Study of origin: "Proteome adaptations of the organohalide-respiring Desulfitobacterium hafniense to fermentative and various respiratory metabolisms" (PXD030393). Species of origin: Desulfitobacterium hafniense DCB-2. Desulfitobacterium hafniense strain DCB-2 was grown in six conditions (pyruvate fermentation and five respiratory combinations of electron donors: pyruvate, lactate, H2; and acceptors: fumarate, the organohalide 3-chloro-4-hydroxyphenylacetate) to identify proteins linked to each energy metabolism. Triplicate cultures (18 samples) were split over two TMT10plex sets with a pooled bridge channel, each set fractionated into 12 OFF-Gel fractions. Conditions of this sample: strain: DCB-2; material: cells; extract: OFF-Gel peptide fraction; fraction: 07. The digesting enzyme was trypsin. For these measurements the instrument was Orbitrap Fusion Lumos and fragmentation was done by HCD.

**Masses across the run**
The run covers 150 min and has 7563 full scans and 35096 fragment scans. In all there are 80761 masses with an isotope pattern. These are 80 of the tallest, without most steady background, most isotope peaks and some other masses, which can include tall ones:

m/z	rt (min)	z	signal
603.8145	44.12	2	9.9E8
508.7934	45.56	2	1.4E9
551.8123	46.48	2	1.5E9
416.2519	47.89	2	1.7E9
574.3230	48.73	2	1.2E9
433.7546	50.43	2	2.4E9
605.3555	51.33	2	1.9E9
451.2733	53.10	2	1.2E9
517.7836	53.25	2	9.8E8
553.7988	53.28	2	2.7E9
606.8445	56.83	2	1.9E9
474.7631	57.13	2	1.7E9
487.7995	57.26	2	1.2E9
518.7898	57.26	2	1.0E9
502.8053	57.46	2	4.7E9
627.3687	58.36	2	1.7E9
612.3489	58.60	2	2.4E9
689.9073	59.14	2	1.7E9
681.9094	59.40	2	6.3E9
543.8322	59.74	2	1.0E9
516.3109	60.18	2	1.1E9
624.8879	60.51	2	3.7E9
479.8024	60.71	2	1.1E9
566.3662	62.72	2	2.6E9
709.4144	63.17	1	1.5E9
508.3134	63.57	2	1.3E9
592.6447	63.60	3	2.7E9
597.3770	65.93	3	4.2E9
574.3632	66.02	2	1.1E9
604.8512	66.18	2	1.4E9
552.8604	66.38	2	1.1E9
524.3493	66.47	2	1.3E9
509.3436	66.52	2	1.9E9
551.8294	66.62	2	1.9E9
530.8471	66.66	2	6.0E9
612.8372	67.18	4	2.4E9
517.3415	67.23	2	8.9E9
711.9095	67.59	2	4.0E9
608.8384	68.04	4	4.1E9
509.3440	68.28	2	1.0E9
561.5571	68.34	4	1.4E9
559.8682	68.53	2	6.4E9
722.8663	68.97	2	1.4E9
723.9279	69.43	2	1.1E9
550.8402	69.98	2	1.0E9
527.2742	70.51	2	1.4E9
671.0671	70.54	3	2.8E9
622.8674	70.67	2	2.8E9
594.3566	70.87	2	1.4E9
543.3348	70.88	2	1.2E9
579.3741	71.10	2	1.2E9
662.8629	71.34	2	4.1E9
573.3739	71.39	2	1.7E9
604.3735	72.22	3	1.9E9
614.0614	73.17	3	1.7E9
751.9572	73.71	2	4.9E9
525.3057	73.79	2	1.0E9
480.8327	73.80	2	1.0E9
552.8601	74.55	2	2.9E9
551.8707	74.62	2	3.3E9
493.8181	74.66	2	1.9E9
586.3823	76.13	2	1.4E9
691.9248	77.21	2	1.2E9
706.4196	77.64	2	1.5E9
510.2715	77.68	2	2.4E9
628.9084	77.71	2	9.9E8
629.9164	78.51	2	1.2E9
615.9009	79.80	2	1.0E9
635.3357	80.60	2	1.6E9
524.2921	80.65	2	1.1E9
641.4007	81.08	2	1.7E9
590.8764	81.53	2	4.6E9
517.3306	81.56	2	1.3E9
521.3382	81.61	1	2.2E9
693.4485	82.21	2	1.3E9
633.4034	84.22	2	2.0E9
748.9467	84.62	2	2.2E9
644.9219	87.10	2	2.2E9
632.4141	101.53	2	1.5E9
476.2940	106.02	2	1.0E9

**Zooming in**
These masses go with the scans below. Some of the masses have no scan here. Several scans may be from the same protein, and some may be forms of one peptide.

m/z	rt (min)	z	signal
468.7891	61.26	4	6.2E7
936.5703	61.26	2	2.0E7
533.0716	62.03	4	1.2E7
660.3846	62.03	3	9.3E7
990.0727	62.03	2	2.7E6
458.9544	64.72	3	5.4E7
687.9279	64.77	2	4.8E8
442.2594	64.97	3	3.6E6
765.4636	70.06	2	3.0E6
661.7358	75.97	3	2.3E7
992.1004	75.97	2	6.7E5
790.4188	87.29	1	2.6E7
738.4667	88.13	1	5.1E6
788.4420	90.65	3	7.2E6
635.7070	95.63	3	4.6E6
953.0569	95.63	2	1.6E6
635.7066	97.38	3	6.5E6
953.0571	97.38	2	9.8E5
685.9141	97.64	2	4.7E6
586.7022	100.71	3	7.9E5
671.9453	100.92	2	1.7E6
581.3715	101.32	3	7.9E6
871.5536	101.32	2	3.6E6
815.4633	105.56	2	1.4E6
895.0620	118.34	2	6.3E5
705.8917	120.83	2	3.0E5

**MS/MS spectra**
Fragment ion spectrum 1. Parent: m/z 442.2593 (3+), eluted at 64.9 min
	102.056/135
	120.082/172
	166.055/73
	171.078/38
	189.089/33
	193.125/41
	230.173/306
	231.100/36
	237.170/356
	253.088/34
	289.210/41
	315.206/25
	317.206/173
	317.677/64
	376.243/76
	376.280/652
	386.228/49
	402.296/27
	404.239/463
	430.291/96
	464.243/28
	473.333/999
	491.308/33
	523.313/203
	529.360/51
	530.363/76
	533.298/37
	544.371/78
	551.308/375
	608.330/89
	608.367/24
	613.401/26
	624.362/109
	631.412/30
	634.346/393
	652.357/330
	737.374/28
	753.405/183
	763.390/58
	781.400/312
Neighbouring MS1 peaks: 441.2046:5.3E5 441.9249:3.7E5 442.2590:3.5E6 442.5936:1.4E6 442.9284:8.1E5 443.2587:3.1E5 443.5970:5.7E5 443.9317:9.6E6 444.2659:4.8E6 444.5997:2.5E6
Peptide candidates: {"[TMT6plex]-SSFTEAPK[TMT6plex]": "99%"}
From: Pyridoxamine 5'-phosphate oxidase-related FMN-binding (Dhaf_2119, B8FS17)
Labelled peaks: imm. E = 102.056; imm. F = 120.082; intact tag = 230.173; int. TE = 231.100; y2²⁺ = 237.170; a1 = 289.210; b1 = 317.206; a2 = 376.243; y1 = 376.280; b2-H2O = 386.228; b2 = 404.239; y2 = 473.333; a3 = 523.313; b3-H2O = 533.298; y3 = 544.371; b3 = 551.308; a4 = 624.362; b4-H2O = 634.346; b4 = 652.357; a5 = 753.405; b5-H2O = 763.390; b5 = 781.400

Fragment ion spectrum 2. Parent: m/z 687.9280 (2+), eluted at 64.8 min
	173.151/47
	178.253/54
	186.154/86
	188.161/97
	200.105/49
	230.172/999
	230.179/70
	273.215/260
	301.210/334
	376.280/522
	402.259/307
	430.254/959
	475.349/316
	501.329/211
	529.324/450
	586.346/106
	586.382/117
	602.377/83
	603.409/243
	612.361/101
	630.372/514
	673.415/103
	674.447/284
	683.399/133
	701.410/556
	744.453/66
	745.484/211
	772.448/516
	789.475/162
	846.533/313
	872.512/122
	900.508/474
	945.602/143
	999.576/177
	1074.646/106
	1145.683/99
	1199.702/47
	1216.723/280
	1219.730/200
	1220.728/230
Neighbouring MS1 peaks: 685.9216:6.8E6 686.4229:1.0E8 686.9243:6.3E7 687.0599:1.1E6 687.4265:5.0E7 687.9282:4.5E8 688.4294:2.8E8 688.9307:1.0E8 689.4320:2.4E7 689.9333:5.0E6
Peptide candidates: {"[TMT6plex]-AEVTAAQVK[TMT6plex]": "99%"}
From: Elongation factor Ts (tsf, B8FRG4)
Labelled peaks: int. AQ = 200.105; intact tag = 230.172; a1 = 273.215; b1 = 301.210; y1 = 376.280; a2 = 402.259; b2 = 430.254; y2 = 475.349; a3 = 501.329; b3 = 529.324; y3-NH3 = 586.382; a4 = 602.377; y3 = 603.409; b4-H2O = 612.361; b4 = 630.372; a5 = 673.415; y4 = 674.447; b5-H2O = 683.399; b5 = 701.410; a6 = 744.453; y5 = 745.484; b6 = 772.448; y6 = 846.533; a7 = 872.512; b7 = 900.508; y7 = 945.602; b8 = 999.576; y8 = 1074.646

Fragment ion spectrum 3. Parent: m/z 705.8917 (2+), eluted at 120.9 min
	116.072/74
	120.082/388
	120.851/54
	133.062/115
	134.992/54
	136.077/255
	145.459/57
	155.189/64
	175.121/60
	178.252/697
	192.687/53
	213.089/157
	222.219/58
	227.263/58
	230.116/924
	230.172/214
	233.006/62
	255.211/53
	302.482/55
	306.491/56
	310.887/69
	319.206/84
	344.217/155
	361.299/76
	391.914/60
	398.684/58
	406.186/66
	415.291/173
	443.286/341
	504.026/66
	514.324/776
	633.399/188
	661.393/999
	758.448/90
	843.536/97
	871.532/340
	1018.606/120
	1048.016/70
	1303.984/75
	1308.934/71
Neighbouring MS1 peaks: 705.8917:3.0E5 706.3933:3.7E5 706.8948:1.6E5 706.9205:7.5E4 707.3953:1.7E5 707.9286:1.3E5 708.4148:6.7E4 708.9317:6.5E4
Peptide candidates: {"[TMT6plex]-NVAFPIFYPN": "99%"}
From: Type I-B CRISPR-associated protein Cas8b/Csh1 (Dhaf_3939, B8FSG5)
Labelled peaks: imm. F = 120.082; y1 = 133.062; imm. Y = 136.077; y2-NH3 = 213.089; y2 = 230.116; intact tag = 230.172; b1 = 344.217; a2 = 415.291; b2 = 443.286; b3 = 514.324; a4 = 633.399; b4 = 661.393; b5 = 758.448; a6 = 843.536; b6 = 871.532; b7 = 1018.606

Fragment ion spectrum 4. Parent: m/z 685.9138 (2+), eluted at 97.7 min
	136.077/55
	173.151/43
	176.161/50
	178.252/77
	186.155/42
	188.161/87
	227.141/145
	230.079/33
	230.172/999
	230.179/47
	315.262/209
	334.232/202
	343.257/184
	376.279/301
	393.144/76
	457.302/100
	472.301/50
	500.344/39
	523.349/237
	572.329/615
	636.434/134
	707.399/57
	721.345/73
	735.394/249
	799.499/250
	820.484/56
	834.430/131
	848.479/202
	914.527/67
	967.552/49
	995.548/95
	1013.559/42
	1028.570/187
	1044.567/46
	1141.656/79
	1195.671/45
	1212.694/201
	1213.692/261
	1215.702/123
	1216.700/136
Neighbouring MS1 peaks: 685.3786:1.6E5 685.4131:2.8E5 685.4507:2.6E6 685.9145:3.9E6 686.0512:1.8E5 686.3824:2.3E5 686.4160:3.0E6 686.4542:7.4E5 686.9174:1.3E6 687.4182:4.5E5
Peptide candidates: {"[TMT6plex]-INDYLFK[TMT6plex]": "99%"}
From: Transposase (DSY4170, Q24PT3)
Labelled peaks: imm. Y = 136.077; int. ND = 230.079; intact tag = 230.172; a1 = 315.262; b1 = 343.257; y1 = 376.279; int. NDY = 393.144; b2 = 457.302; y2 = 523.349; b3 = 572.329; y3 = 636.434; a4 = 707.399; b4 = 735.394; y4 = 799.499; a5 = 820.484; b5 = 848.479; y5 = 914.527; a6 = 967.552; b6 = 995.548; y6 = 1028.570

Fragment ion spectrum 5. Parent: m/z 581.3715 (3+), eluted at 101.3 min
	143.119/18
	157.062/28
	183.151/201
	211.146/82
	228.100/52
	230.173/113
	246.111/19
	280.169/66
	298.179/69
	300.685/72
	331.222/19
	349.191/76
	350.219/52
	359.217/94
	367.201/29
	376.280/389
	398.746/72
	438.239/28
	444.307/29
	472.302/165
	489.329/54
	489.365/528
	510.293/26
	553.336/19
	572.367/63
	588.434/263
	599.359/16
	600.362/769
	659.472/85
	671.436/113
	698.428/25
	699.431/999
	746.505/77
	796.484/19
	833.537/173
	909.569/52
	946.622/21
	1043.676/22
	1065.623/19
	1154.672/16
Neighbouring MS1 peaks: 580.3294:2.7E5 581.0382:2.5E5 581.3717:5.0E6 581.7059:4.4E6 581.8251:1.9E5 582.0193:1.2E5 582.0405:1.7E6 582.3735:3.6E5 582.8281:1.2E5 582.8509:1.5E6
Peptide candidates: {"[TMT6plex]-EIQVPISSAVLK[TMT6plex]": "99%"}
From: Type I-B CRISPR-associated protein Cas8b/Csh1 (Dhaf_3939, B8FSG5)
Labelled peaks: int. PI-CO = 183.151; int. PI = 211.146; int. SSA-H2O = 228.100; intact tag = 230.173; int. SSA = 246.111; int. PIS-H2O = 280.169; int. PIS = 298.179; a1 = 331.222; b1 = 359.217; y1 = 376.280; a2 = 444.307; b2 = 472.302; y2 = 489.365; a3 = 572.367; y3 = 588.434; b3 = 600.362; y4 = 659.472; a4 = 671.436; b4 = 699.431; y5 = 746.505; b5 = 796.484; y6 = 833.537; b6 = 909.569; y7 = 946.622; y8 = 1043.676; b8-H2O = 1065.623; b9 = 1154.672

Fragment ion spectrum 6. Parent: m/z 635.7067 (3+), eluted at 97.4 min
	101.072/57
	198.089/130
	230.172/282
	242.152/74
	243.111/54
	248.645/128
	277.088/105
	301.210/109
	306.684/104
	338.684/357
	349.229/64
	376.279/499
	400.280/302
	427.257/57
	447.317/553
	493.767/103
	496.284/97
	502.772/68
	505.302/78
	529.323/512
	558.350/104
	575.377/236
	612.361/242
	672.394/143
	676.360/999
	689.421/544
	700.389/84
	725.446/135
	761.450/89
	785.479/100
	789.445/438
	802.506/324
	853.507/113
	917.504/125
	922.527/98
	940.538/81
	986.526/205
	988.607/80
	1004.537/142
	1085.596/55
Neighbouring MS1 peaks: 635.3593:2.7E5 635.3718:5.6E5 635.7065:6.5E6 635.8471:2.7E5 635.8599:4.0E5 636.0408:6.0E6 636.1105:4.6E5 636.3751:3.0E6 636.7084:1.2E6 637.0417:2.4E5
Peptide candidates: {"[TMT6plex]-AVEM[Oxidation]LQSVINQAK[TMT6plex]": "99%"}
From: Transcriptional regulator, CarD family (Dhaf_3201, B8G1G8)
Labelled peaks: imm. Q = 101.072; intact tag = 230.172; int. LQ = 242.152; int. NQ = 243.111; int. EM[Oxidation] = 277.088; b1 = 301.210; y1 = 376.279; b2 = 400.280; y2 = 447.317; b3 = 529.323; y3-NH3 = 558.350; y3 = 575.377; b4-CH4SO = 612.361; y4-NH3 = 672.394; b4 = 676.360; y4 = 689.421; b5-CH4SO = 725.446; a5 = 761.450; y5-NH3 = 785.479; b5 = 789.445; y5 = 802.506; b6-CH4SO = 853.507; b6 = 917.504; b7-CH4SO = 940.538; b7-H2O = 986.526; y7 = 988.607; b7 = 1004.537; b8-H2O = 1085.596

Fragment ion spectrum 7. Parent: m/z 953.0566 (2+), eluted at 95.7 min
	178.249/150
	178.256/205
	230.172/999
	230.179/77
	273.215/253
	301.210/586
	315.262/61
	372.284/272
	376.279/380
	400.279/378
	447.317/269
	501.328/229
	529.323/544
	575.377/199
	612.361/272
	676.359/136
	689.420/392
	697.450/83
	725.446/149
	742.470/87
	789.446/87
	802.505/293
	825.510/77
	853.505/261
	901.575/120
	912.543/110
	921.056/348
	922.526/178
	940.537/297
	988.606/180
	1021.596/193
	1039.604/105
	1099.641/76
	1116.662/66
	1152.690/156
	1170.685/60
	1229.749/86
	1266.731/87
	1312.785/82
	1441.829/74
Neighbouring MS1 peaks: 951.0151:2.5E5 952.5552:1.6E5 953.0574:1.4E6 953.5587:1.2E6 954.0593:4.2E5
Same neutral mass as scan 6, in a different charge state, but 2 min earlier. Recurring here: that scan's b4, b5, y1, y2, y3, y4, y5 and y7.
Peptide candidates: {"[TMT6plex]-AVEM[Oxidation]LQSVINQAK[TMT6plex]": "99%"}
From: Transcriptional regulator, CarD family (Dhaf_3201, B8G1G8)
Labelled peaks: intact tag = 230.172; a1 = 273.215; b1 = 301.210; a2 = 372.284; y1 = 376.279; b2 = 400.279; y2 = 447.317; a3 = 501.328; b3 = 529.323; y3 = 575.377; b4-CH4SO = 612.361; b4 = 676.359; y4 = 689.420; b5-CH4SO = 725.446; b5 = 789.446; y5 = 802.505; b6-CH4SO = 853.505; y6 = 901.575; parent-CH4SO²⁺ = 921.056; b7-CH4SO = 940.537; y7 = 988.606; b8-CH4SO = 1039.604; y8-NH3 = 1099.641; y8 = 1116.662; b9-CH4SO = 1152.690; y9 = 1229.749; b10-CH4SO = 1266.731; y10-CH4SO = 1312.785; y11-CH4SO = 1441.829

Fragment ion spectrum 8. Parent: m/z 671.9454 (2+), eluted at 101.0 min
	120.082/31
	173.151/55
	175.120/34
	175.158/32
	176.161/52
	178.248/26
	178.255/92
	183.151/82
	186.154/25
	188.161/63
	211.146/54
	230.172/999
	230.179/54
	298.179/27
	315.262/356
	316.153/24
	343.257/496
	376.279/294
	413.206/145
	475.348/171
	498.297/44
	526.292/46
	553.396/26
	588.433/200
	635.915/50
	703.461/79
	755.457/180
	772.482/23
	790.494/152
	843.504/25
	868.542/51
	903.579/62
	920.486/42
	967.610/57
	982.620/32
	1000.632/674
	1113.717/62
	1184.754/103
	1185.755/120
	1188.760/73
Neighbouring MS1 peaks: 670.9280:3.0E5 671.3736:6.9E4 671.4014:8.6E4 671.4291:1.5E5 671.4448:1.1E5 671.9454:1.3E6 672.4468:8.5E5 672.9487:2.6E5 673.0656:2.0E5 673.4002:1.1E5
Peptide candidates: {"[TMT6plex]-LPLSDIVK[TMT6plex]": "99%"}
From: Transposase (DSY4170, Q24PT3)
Labelled peaks: int. PL-CO = 183.151; int. PL = 211.146; intact tag = 230.172; int. PLS = 298.179; a1 = 315.262; int. LSD = 316.153; b1 = 343.257; y1 = 376.279; int. PLSD = 413.206; y2 = 475.348; int. PLSDI = 526.292; b3 = 553.396; y3 = 588.433; y4 = 703.461; b5 = 755.457; y5-H2O = 772.482; y5 = 790.494; b6 = 868.542; y6 = 903.579; b7 = 967.610; y7-H2O = 982.620; y7 = 1000.632

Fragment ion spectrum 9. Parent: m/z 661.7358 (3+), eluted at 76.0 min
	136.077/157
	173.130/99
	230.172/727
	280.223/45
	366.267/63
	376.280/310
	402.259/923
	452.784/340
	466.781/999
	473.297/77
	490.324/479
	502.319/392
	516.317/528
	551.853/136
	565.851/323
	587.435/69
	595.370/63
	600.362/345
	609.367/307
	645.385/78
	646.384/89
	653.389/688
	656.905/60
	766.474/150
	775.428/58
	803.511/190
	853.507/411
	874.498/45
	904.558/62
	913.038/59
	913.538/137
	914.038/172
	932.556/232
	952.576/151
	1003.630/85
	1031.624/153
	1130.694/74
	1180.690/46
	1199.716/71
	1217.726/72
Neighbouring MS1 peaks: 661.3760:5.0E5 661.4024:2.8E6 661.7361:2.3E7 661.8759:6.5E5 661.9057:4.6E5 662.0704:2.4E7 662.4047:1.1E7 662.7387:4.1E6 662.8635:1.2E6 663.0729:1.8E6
Peptide candidates: {"[TMT6plex]-K[TMT6plex]TDEVVSIYNK[TMT6plex]": "99%"}
From: Type I-B CRISPR-associated protein Cas8b/Csh1 (Dhaf_3939, B8FSG5)
Labelled peaks: imm. Y = 136.077; intact tag = 230.172; y1 = 376.280; b3²⁺ = 402.259; b4²⁺ = 466.781; y2-NH3 = 473.297; y2 = 490.324; b5²⁺ = 516.317; b6²⁺ = 565.851; b1 = 587.435; b7-H2O²⁺ = 600.362; b7²⁺ = 609.367; y3 = 653.389; b8-H2O²⁺ = 656.905; y4 = 766.474; b3 = 803.511; y5 = 853.507; a4 = 904.558; b4 = 932.556; y6 = 952.576; a5 = 1003.630; b5 = 1031.624; b6 = 1130.694; y8 = 1180.690; b7-H2O = 1199.716; b7 = 1217.726

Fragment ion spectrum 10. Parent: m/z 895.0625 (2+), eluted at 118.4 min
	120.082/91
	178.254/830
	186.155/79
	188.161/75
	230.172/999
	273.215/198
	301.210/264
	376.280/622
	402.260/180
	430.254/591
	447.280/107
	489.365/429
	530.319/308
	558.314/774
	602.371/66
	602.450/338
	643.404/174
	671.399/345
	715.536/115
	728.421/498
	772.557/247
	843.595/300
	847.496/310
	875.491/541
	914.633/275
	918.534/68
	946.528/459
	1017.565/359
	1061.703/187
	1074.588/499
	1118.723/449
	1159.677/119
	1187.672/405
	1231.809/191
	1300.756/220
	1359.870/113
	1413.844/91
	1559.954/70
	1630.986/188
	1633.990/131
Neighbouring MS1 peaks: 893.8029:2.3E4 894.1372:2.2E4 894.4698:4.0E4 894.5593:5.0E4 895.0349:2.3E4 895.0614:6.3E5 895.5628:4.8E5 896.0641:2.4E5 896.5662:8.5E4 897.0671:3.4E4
Peptide candidates: {"[TMT6plex]-AEQLGFAAGLLLK[TMT6plex]": "99%"}
From: Type I-B CRISPR-associated protein Cas8b/Csh1 (Dhaf_3939, B8FSG5)
Labelled peaks: imm. F = 120.082; intact tag = 230.172; a1 = 273.215; b1 = 301.210; y1 = 376.280; a2 = 402.260; b2 = 430.254; y2 = 489.365; a3 = 530.319; b3 = 558.314; y3 = 602.450; a4 = 643.404; b4 = 671.399; y4 = 715.536; b5 = 728.421; y5 = 772.557; y6 = 843.595; a6 = 847.496; b6 = 875.491; y7 = 914.633; a7 = 918.534; b7 = 946.528; b8 = 1017.565; y8 = 1061.703; b9 = 1074.588; y9 = 1118.723; a10 = 1159.677; b10 = 1187.672; y10 = 1231.809; b11 = 1300.756; y11 = 1359.870; b12 = 1413.844

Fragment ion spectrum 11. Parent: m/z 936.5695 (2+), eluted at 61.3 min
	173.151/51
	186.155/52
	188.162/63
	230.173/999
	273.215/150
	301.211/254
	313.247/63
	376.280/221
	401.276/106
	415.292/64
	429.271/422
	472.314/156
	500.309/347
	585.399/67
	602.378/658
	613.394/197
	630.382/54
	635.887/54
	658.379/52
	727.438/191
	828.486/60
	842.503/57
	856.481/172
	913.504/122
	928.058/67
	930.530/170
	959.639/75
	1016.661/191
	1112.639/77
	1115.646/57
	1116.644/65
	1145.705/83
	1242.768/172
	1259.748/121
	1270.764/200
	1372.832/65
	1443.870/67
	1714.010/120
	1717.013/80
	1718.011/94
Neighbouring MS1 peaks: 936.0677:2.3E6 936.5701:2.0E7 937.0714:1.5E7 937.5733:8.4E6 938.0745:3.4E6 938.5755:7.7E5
Peptide candidates: {"[TMT6plex]-AQALNEGK[TMT6plex]PEK[TMT6plex]": "99%"}
From: Elongation factor Ts (tsf, B8FRG4)
Labelled peaks: intact tag = 230.173; a1 = 273.215; b1 = 301.211; y1 = 376.280; a2 = 401.276; int. GK[TMT6plex] = 415.292; b2 = 429.271; a3 = 472.314; b3 = 500.309; a4 = 585.399; y3 = 602.378; b4 = 613.394; y7²⁺ = 630.382; b8²⁺ = 635.887; int. NEGK[TMT6plex] = 658.379; b5 = 727.438; a6 = 828.486; b6 = 856.481; b7 = 913.504; parent-NH3²⁺ = 928.058; y4 = 959.639; y5 = 1016.661; y6 = 1145.705; a8 = 1242.768; y7 = 1259.748; b8 = 1270.764; y8 = 1372.832; y9 = 1443.870

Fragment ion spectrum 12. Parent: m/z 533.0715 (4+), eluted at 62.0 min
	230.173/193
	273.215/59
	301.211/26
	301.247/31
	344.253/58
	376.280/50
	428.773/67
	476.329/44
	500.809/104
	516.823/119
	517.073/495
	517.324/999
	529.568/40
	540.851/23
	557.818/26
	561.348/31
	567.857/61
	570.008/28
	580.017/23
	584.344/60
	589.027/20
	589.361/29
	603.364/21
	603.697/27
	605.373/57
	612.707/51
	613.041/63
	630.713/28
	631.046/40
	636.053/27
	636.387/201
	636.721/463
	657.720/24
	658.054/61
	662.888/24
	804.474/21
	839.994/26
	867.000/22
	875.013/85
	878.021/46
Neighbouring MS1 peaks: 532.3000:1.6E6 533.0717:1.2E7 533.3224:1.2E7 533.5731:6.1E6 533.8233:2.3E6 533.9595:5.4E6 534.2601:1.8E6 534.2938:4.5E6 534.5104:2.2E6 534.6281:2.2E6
Peptide candidates: {"[TMT6plex]-AM[Oxidation]K[TMT6plex]DEEAFK[TMT6plex]K[TMT6plex]": "90%"}
From: Type I-B CRISPR-associated protein Cas8b/Csh1 (Dhaf_3939, B8FSG5)
Labelled peaks: intact tag = 230.173; a1 = 273.215; b1 = 301.211; y1 = 376.280; y4²⁺ = 476.329; parent-CH4SO⁴⁺ = 517.073; parent-CH4SO⁴⁺ iso1 = 517.324; y5²⁺ = 540.851; y8³⁺ = 561.348; y6²⁺ = 605.373; y7²⁺ = 662.888

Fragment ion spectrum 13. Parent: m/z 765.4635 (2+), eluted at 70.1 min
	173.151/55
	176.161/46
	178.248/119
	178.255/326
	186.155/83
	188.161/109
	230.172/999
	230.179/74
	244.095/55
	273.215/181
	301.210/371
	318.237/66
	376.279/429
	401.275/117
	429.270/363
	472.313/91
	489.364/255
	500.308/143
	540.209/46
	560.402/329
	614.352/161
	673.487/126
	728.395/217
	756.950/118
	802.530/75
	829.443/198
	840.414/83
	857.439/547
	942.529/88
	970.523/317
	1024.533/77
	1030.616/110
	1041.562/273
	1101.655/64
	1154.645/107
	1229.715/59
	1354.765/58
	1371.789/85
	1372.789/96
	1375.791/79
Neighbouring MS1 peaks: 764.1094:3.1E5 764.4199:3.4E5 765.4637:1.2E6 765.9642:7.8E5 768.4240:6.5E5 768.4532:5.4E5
Peptide candidates: {"[TMT6plex]-AQANNEIALK[TMT6plex]": "99%"}
From: Transposase (DSY4170, Q24PT3)
Labelled peaks: intact tag = 230.172; int. NE = 244.095; a1 = 273.215; b1 = 301.210; y1 = 376.279; a2 = 401.275; b2 = 429.270; a3 = 472.313; y2 = 489.364; b3 = 500.308; y3 = 560.402; b4 = 614.352; y4 = 673.487; b5 = 728.395; parent-NH3²⁺ = 756.950; y5 = 802.530; a6 = 829.443; b6-NH3 = 840.414; b6 = 857.439; a7 = 942.529; b7 = 970.523; b8-NH3 = 1024.533; y7 = 1030.616; b8 = 1041.562; y8 = 1101.655; b9 = 1154.645; y9 = 1229.715

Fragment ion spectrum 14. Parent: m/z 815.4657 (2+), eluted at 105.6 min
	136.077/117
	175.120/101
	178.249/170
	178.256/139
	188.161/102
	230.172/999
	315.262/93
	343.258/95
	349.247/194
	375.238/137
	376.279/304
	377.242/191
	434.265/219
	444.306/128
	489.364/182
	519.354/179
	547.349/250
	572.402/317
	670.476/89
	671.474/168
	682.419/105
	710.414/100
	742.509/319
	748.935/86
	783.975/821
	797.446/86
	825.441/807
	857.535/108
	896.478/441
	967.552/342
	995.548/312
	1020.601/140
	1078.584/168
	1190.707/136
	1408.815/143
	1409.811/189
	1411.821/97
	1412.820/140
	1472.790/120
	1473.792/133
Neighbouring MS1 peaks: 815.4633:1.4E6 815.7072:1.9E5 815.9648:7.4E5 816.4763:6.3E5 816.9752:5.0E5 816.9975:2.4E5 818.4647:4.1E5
Peptide candidates: {"[TMT6plex]-LTILYYSGDLSR": "60%", "[TMT6plex]-LTLLYYSGDLSR": "30%"}
From: Type I-B CRISPR-associated protein Cas8b/Csh1 (Dhaf_3939, B8FSG5)
Labelled peaks, taking the likeliest candidate: imm. Y = 136.077; y1 = 175.120; intact tag = 230.172; a1 = 315.262; b1 = 343.258; y3 = 375.238; b2 = 444.306; b4 = 670.476
Likely interfering peptide: [TMT6plex]-FGLYDAVM[Oxidation]LK[TMT6plex] (2+), giving y1 = 376.279; b2 = 434.265; y2 = 489.364; b3 = 547.349; b4 = 710.414; b5 = 825.441; b6 = 896.478; b7 = 995.548

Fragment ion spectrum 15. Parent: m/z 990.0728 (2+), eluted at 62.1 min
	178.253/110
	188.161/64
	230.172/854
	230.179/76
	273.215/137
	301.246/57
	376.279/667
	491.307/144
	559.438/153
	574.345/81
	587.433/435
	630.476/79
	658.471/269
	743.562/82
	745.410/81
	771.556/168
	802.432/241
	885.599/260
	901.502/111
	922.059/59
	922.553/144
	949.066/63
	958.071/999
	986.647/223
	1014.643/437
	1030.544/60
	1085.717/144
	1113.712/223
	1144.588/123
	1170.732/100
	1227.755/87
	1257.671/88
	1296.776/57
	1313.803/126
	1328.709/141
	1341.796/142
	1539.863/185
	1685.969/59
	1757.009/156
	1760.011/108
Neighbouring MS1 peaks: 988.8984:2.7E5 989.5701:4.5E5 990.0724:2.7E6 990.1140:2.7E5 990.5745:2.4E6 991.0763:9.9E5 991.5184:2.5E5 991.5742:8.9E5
Peptide candidates: {"[TMT6plex]-K[TMT6plex]ALNEVGGNM[Oxidation]DK[TMT6plex]": "99%"}
From: Elongation factor Ts (tsf, B8FRG4)
Labelled peaks: intact tag = 230.172; y1 = 376.279; y2 = 491.307; a1 = 559.438; y3-CH4SO = 574.345; b1 = 587.433; a2 = 630.476; b2 = 658.471; a3 = 743.562; y5-CH4SO = 745.410; b3 = 771.556; b11²⁺ = 802.432; b4 = 885.599; y7-CH4SO = 901.502; parent-CH4SO²⁺ = 958.071; a5 = 986.647; b5 = 1014.643; y8-CH4SO = 1030.544; a6 = 1085.717; b6 = 1113.712; y9-CH4SO = 1144.588; b7 = 1170.732; b8 = 1227.755; y10-CH4SO = 1257.671; a9 = 1313.803; y11-CH4SO = 1328.709; b9 = 1341.796; b11-CH4SO = 1539.863

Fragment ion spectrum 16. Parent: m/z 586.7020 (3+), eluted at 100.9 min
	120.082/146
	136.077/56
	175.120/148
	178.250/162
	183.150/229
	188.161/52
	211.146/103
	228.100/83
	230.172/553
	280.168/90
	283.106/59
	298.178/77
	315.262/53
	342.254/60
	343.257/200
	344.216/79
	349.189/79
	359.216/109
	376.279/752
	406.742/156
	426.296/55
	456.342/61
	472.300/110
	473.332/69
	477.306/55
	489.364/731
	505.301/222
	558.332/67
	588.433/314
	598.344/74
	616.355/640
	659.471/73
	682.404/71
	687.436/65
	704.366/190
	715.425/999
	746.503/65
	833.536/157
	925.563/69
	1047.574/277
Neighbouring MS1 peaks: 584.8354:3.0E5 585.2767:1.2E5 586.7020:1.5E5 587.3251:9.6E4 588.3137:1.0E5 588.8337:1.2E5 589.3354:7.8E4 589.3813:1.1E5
Peptide candidates: not identified

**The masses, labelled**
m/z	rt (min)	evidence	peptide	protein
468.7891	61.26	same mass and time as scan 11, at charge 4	[TMT6plex]-AQALNEGK[TMT6plex]PEK[TMT6plex]	tsf
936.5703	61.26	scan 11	[TMT6plex]-AQALNEGK[TMT6plex]PEK[TMT6plex]	tsf
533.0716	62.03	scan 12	[TMT6plex]-AM[Oxidation]K[TMT6plex]DEEAFK[TMT6plex]K[TMT6plex]	Type I-B CRISPR-associated protein Cas8b/Csh1 (B8FSG5)
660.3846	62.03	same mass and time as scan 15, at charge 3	[TMT6plex]-K[TMT6plex]ALNEVGGNM[Oxidation]DK[TMT6plex]	tsf
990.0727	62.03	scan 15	[TMT6plex]-K[TMT6plex]ALNEVGGNM[Oxidation]DK[TMT6plex]	tsf
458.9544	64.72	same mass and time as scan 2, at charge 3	[TMT6plex]-AEVTAAQVK[TMT6plex]	tsf
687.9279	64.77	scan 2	[TMT6plex]-AEVTAAQVK[TMT6plex]	tsf
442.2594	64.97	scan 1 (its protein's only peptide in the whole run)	[TMT6plex]-SSFTEAPK[TMT6plex]	Pyridoxamine 5'-phosphate oxidase-related FMN-binding (B8FS17) (rests on one peptide)
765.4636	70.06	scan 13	[TMT6plex]-AQANNEIALK[TMT6plex]	Transposase (Q24PT3)
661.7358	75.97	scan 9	[TMT6plex]-K[TMT6plex]TDEVVSIYNK[TMT6plex]	Type I-B CRISPR-associated protein Cas8b/Csh1 (B8FSG5)
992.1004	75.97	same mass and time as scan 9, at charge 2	[TMT6plex]-K[TMT6plex]TDEVVSIYNK[TMT6plex]	Type I-B CRISPR-associated protein Cas8b/Csh1 (B8FSG5)
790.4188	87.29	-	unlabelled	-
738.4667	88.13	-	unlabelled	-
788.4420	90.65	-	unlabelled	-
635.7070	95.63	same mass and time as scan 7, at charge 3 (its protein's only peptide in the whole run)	[TMT6plex]-AVEM[Oxidation]LQSVINQAK[TMT6plex]	Transcriptional regulator, CarD family (B8G1G8) (rests on one peptide)
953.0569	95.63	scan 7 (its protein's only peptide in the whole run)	[TMT6plex]-AVEM[Oxidation]LQSVINQAK[TMT6plex]	Transcriptional regulator, CarD family (B8G1G8) (rests on one peptide)
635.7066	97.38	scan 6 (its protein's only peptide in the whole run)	[TMT6plex]-AVEM[Oxidation]LQSVINQAK[TMT6plex]	Transcriptional regulator, CarD family (B8G1G8) (rests on one peptide)
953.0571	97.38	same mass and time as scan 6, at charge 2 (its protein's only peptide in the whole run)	[TMT6plex]-AVEM[Oxidation]LQSVINQAK[TMT6plex]	Transcriptional regulator, CarD family (B8G1G8) (rests on one peptide)
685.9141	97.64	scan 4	[TMT6plex]-INDYLFK[TMT6plex]	Transposase (Q24PT3)
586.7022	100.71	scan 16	unlabelled	-
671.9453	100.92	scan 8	[TMT6plex]-LPLSDIVK[TMT6plex]	Transposase (Q24PT3)
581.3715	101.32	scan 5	[TMT6plex]-EIQVPISSAVLK[TMT6plex]	Type I-B CRISPR-associated protein Cas8b/Csh1 (B8FSG5)
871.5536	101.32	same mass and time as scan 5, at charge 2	[TMT6plex]-EIQVPISSAVLK[TMT6plex]	Type I-B CRISPR-associated protein Cas8b/Csh1 (B8FSG5)
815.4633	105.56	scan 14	[TMT6plex]-LTILYYSGDLSR (I or L uncertain)	Type I-B CRISPR-associated protein Cas8b/Csh1 (B8FSG5)
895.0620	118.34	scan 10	[TMT6plex]-AEQLGFAAGLLLK[TMT6plex]	Type I-B CRISPR-associated protein Cas8b/Csh1 (B8FSG5)
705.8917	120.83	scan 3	[TMT6plex]-NVAFPIFYPN	Type I-B CRISPR-associated protein Cas8b/Csh1 (B8FSG5)

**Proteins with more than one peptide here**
- Scans 2, 11 and 15: 3 peptides of Elongation factor Ts (tsf, B8FRG4). These scans cover residues 2-10, 25-36 and 129-139 of its 217 residues.
- Scans 3, 5, 9, 10, 12 and 14: 6 peptides of Type I-B CRISPR-associated protein Cas8b/Csh1 (Dhaf_3939, B8FSG5). These scans cover residues 78-87, 112-121, 242-252, 297-308, 389-400 and 557-569 of its 685 residues.
- Scans 4, 8 and 13: 3 peptides of Transposase (DSY4170, Q24PT3). These scans cover residues 8-14, 253-262 and 268-275 of its 288 residues.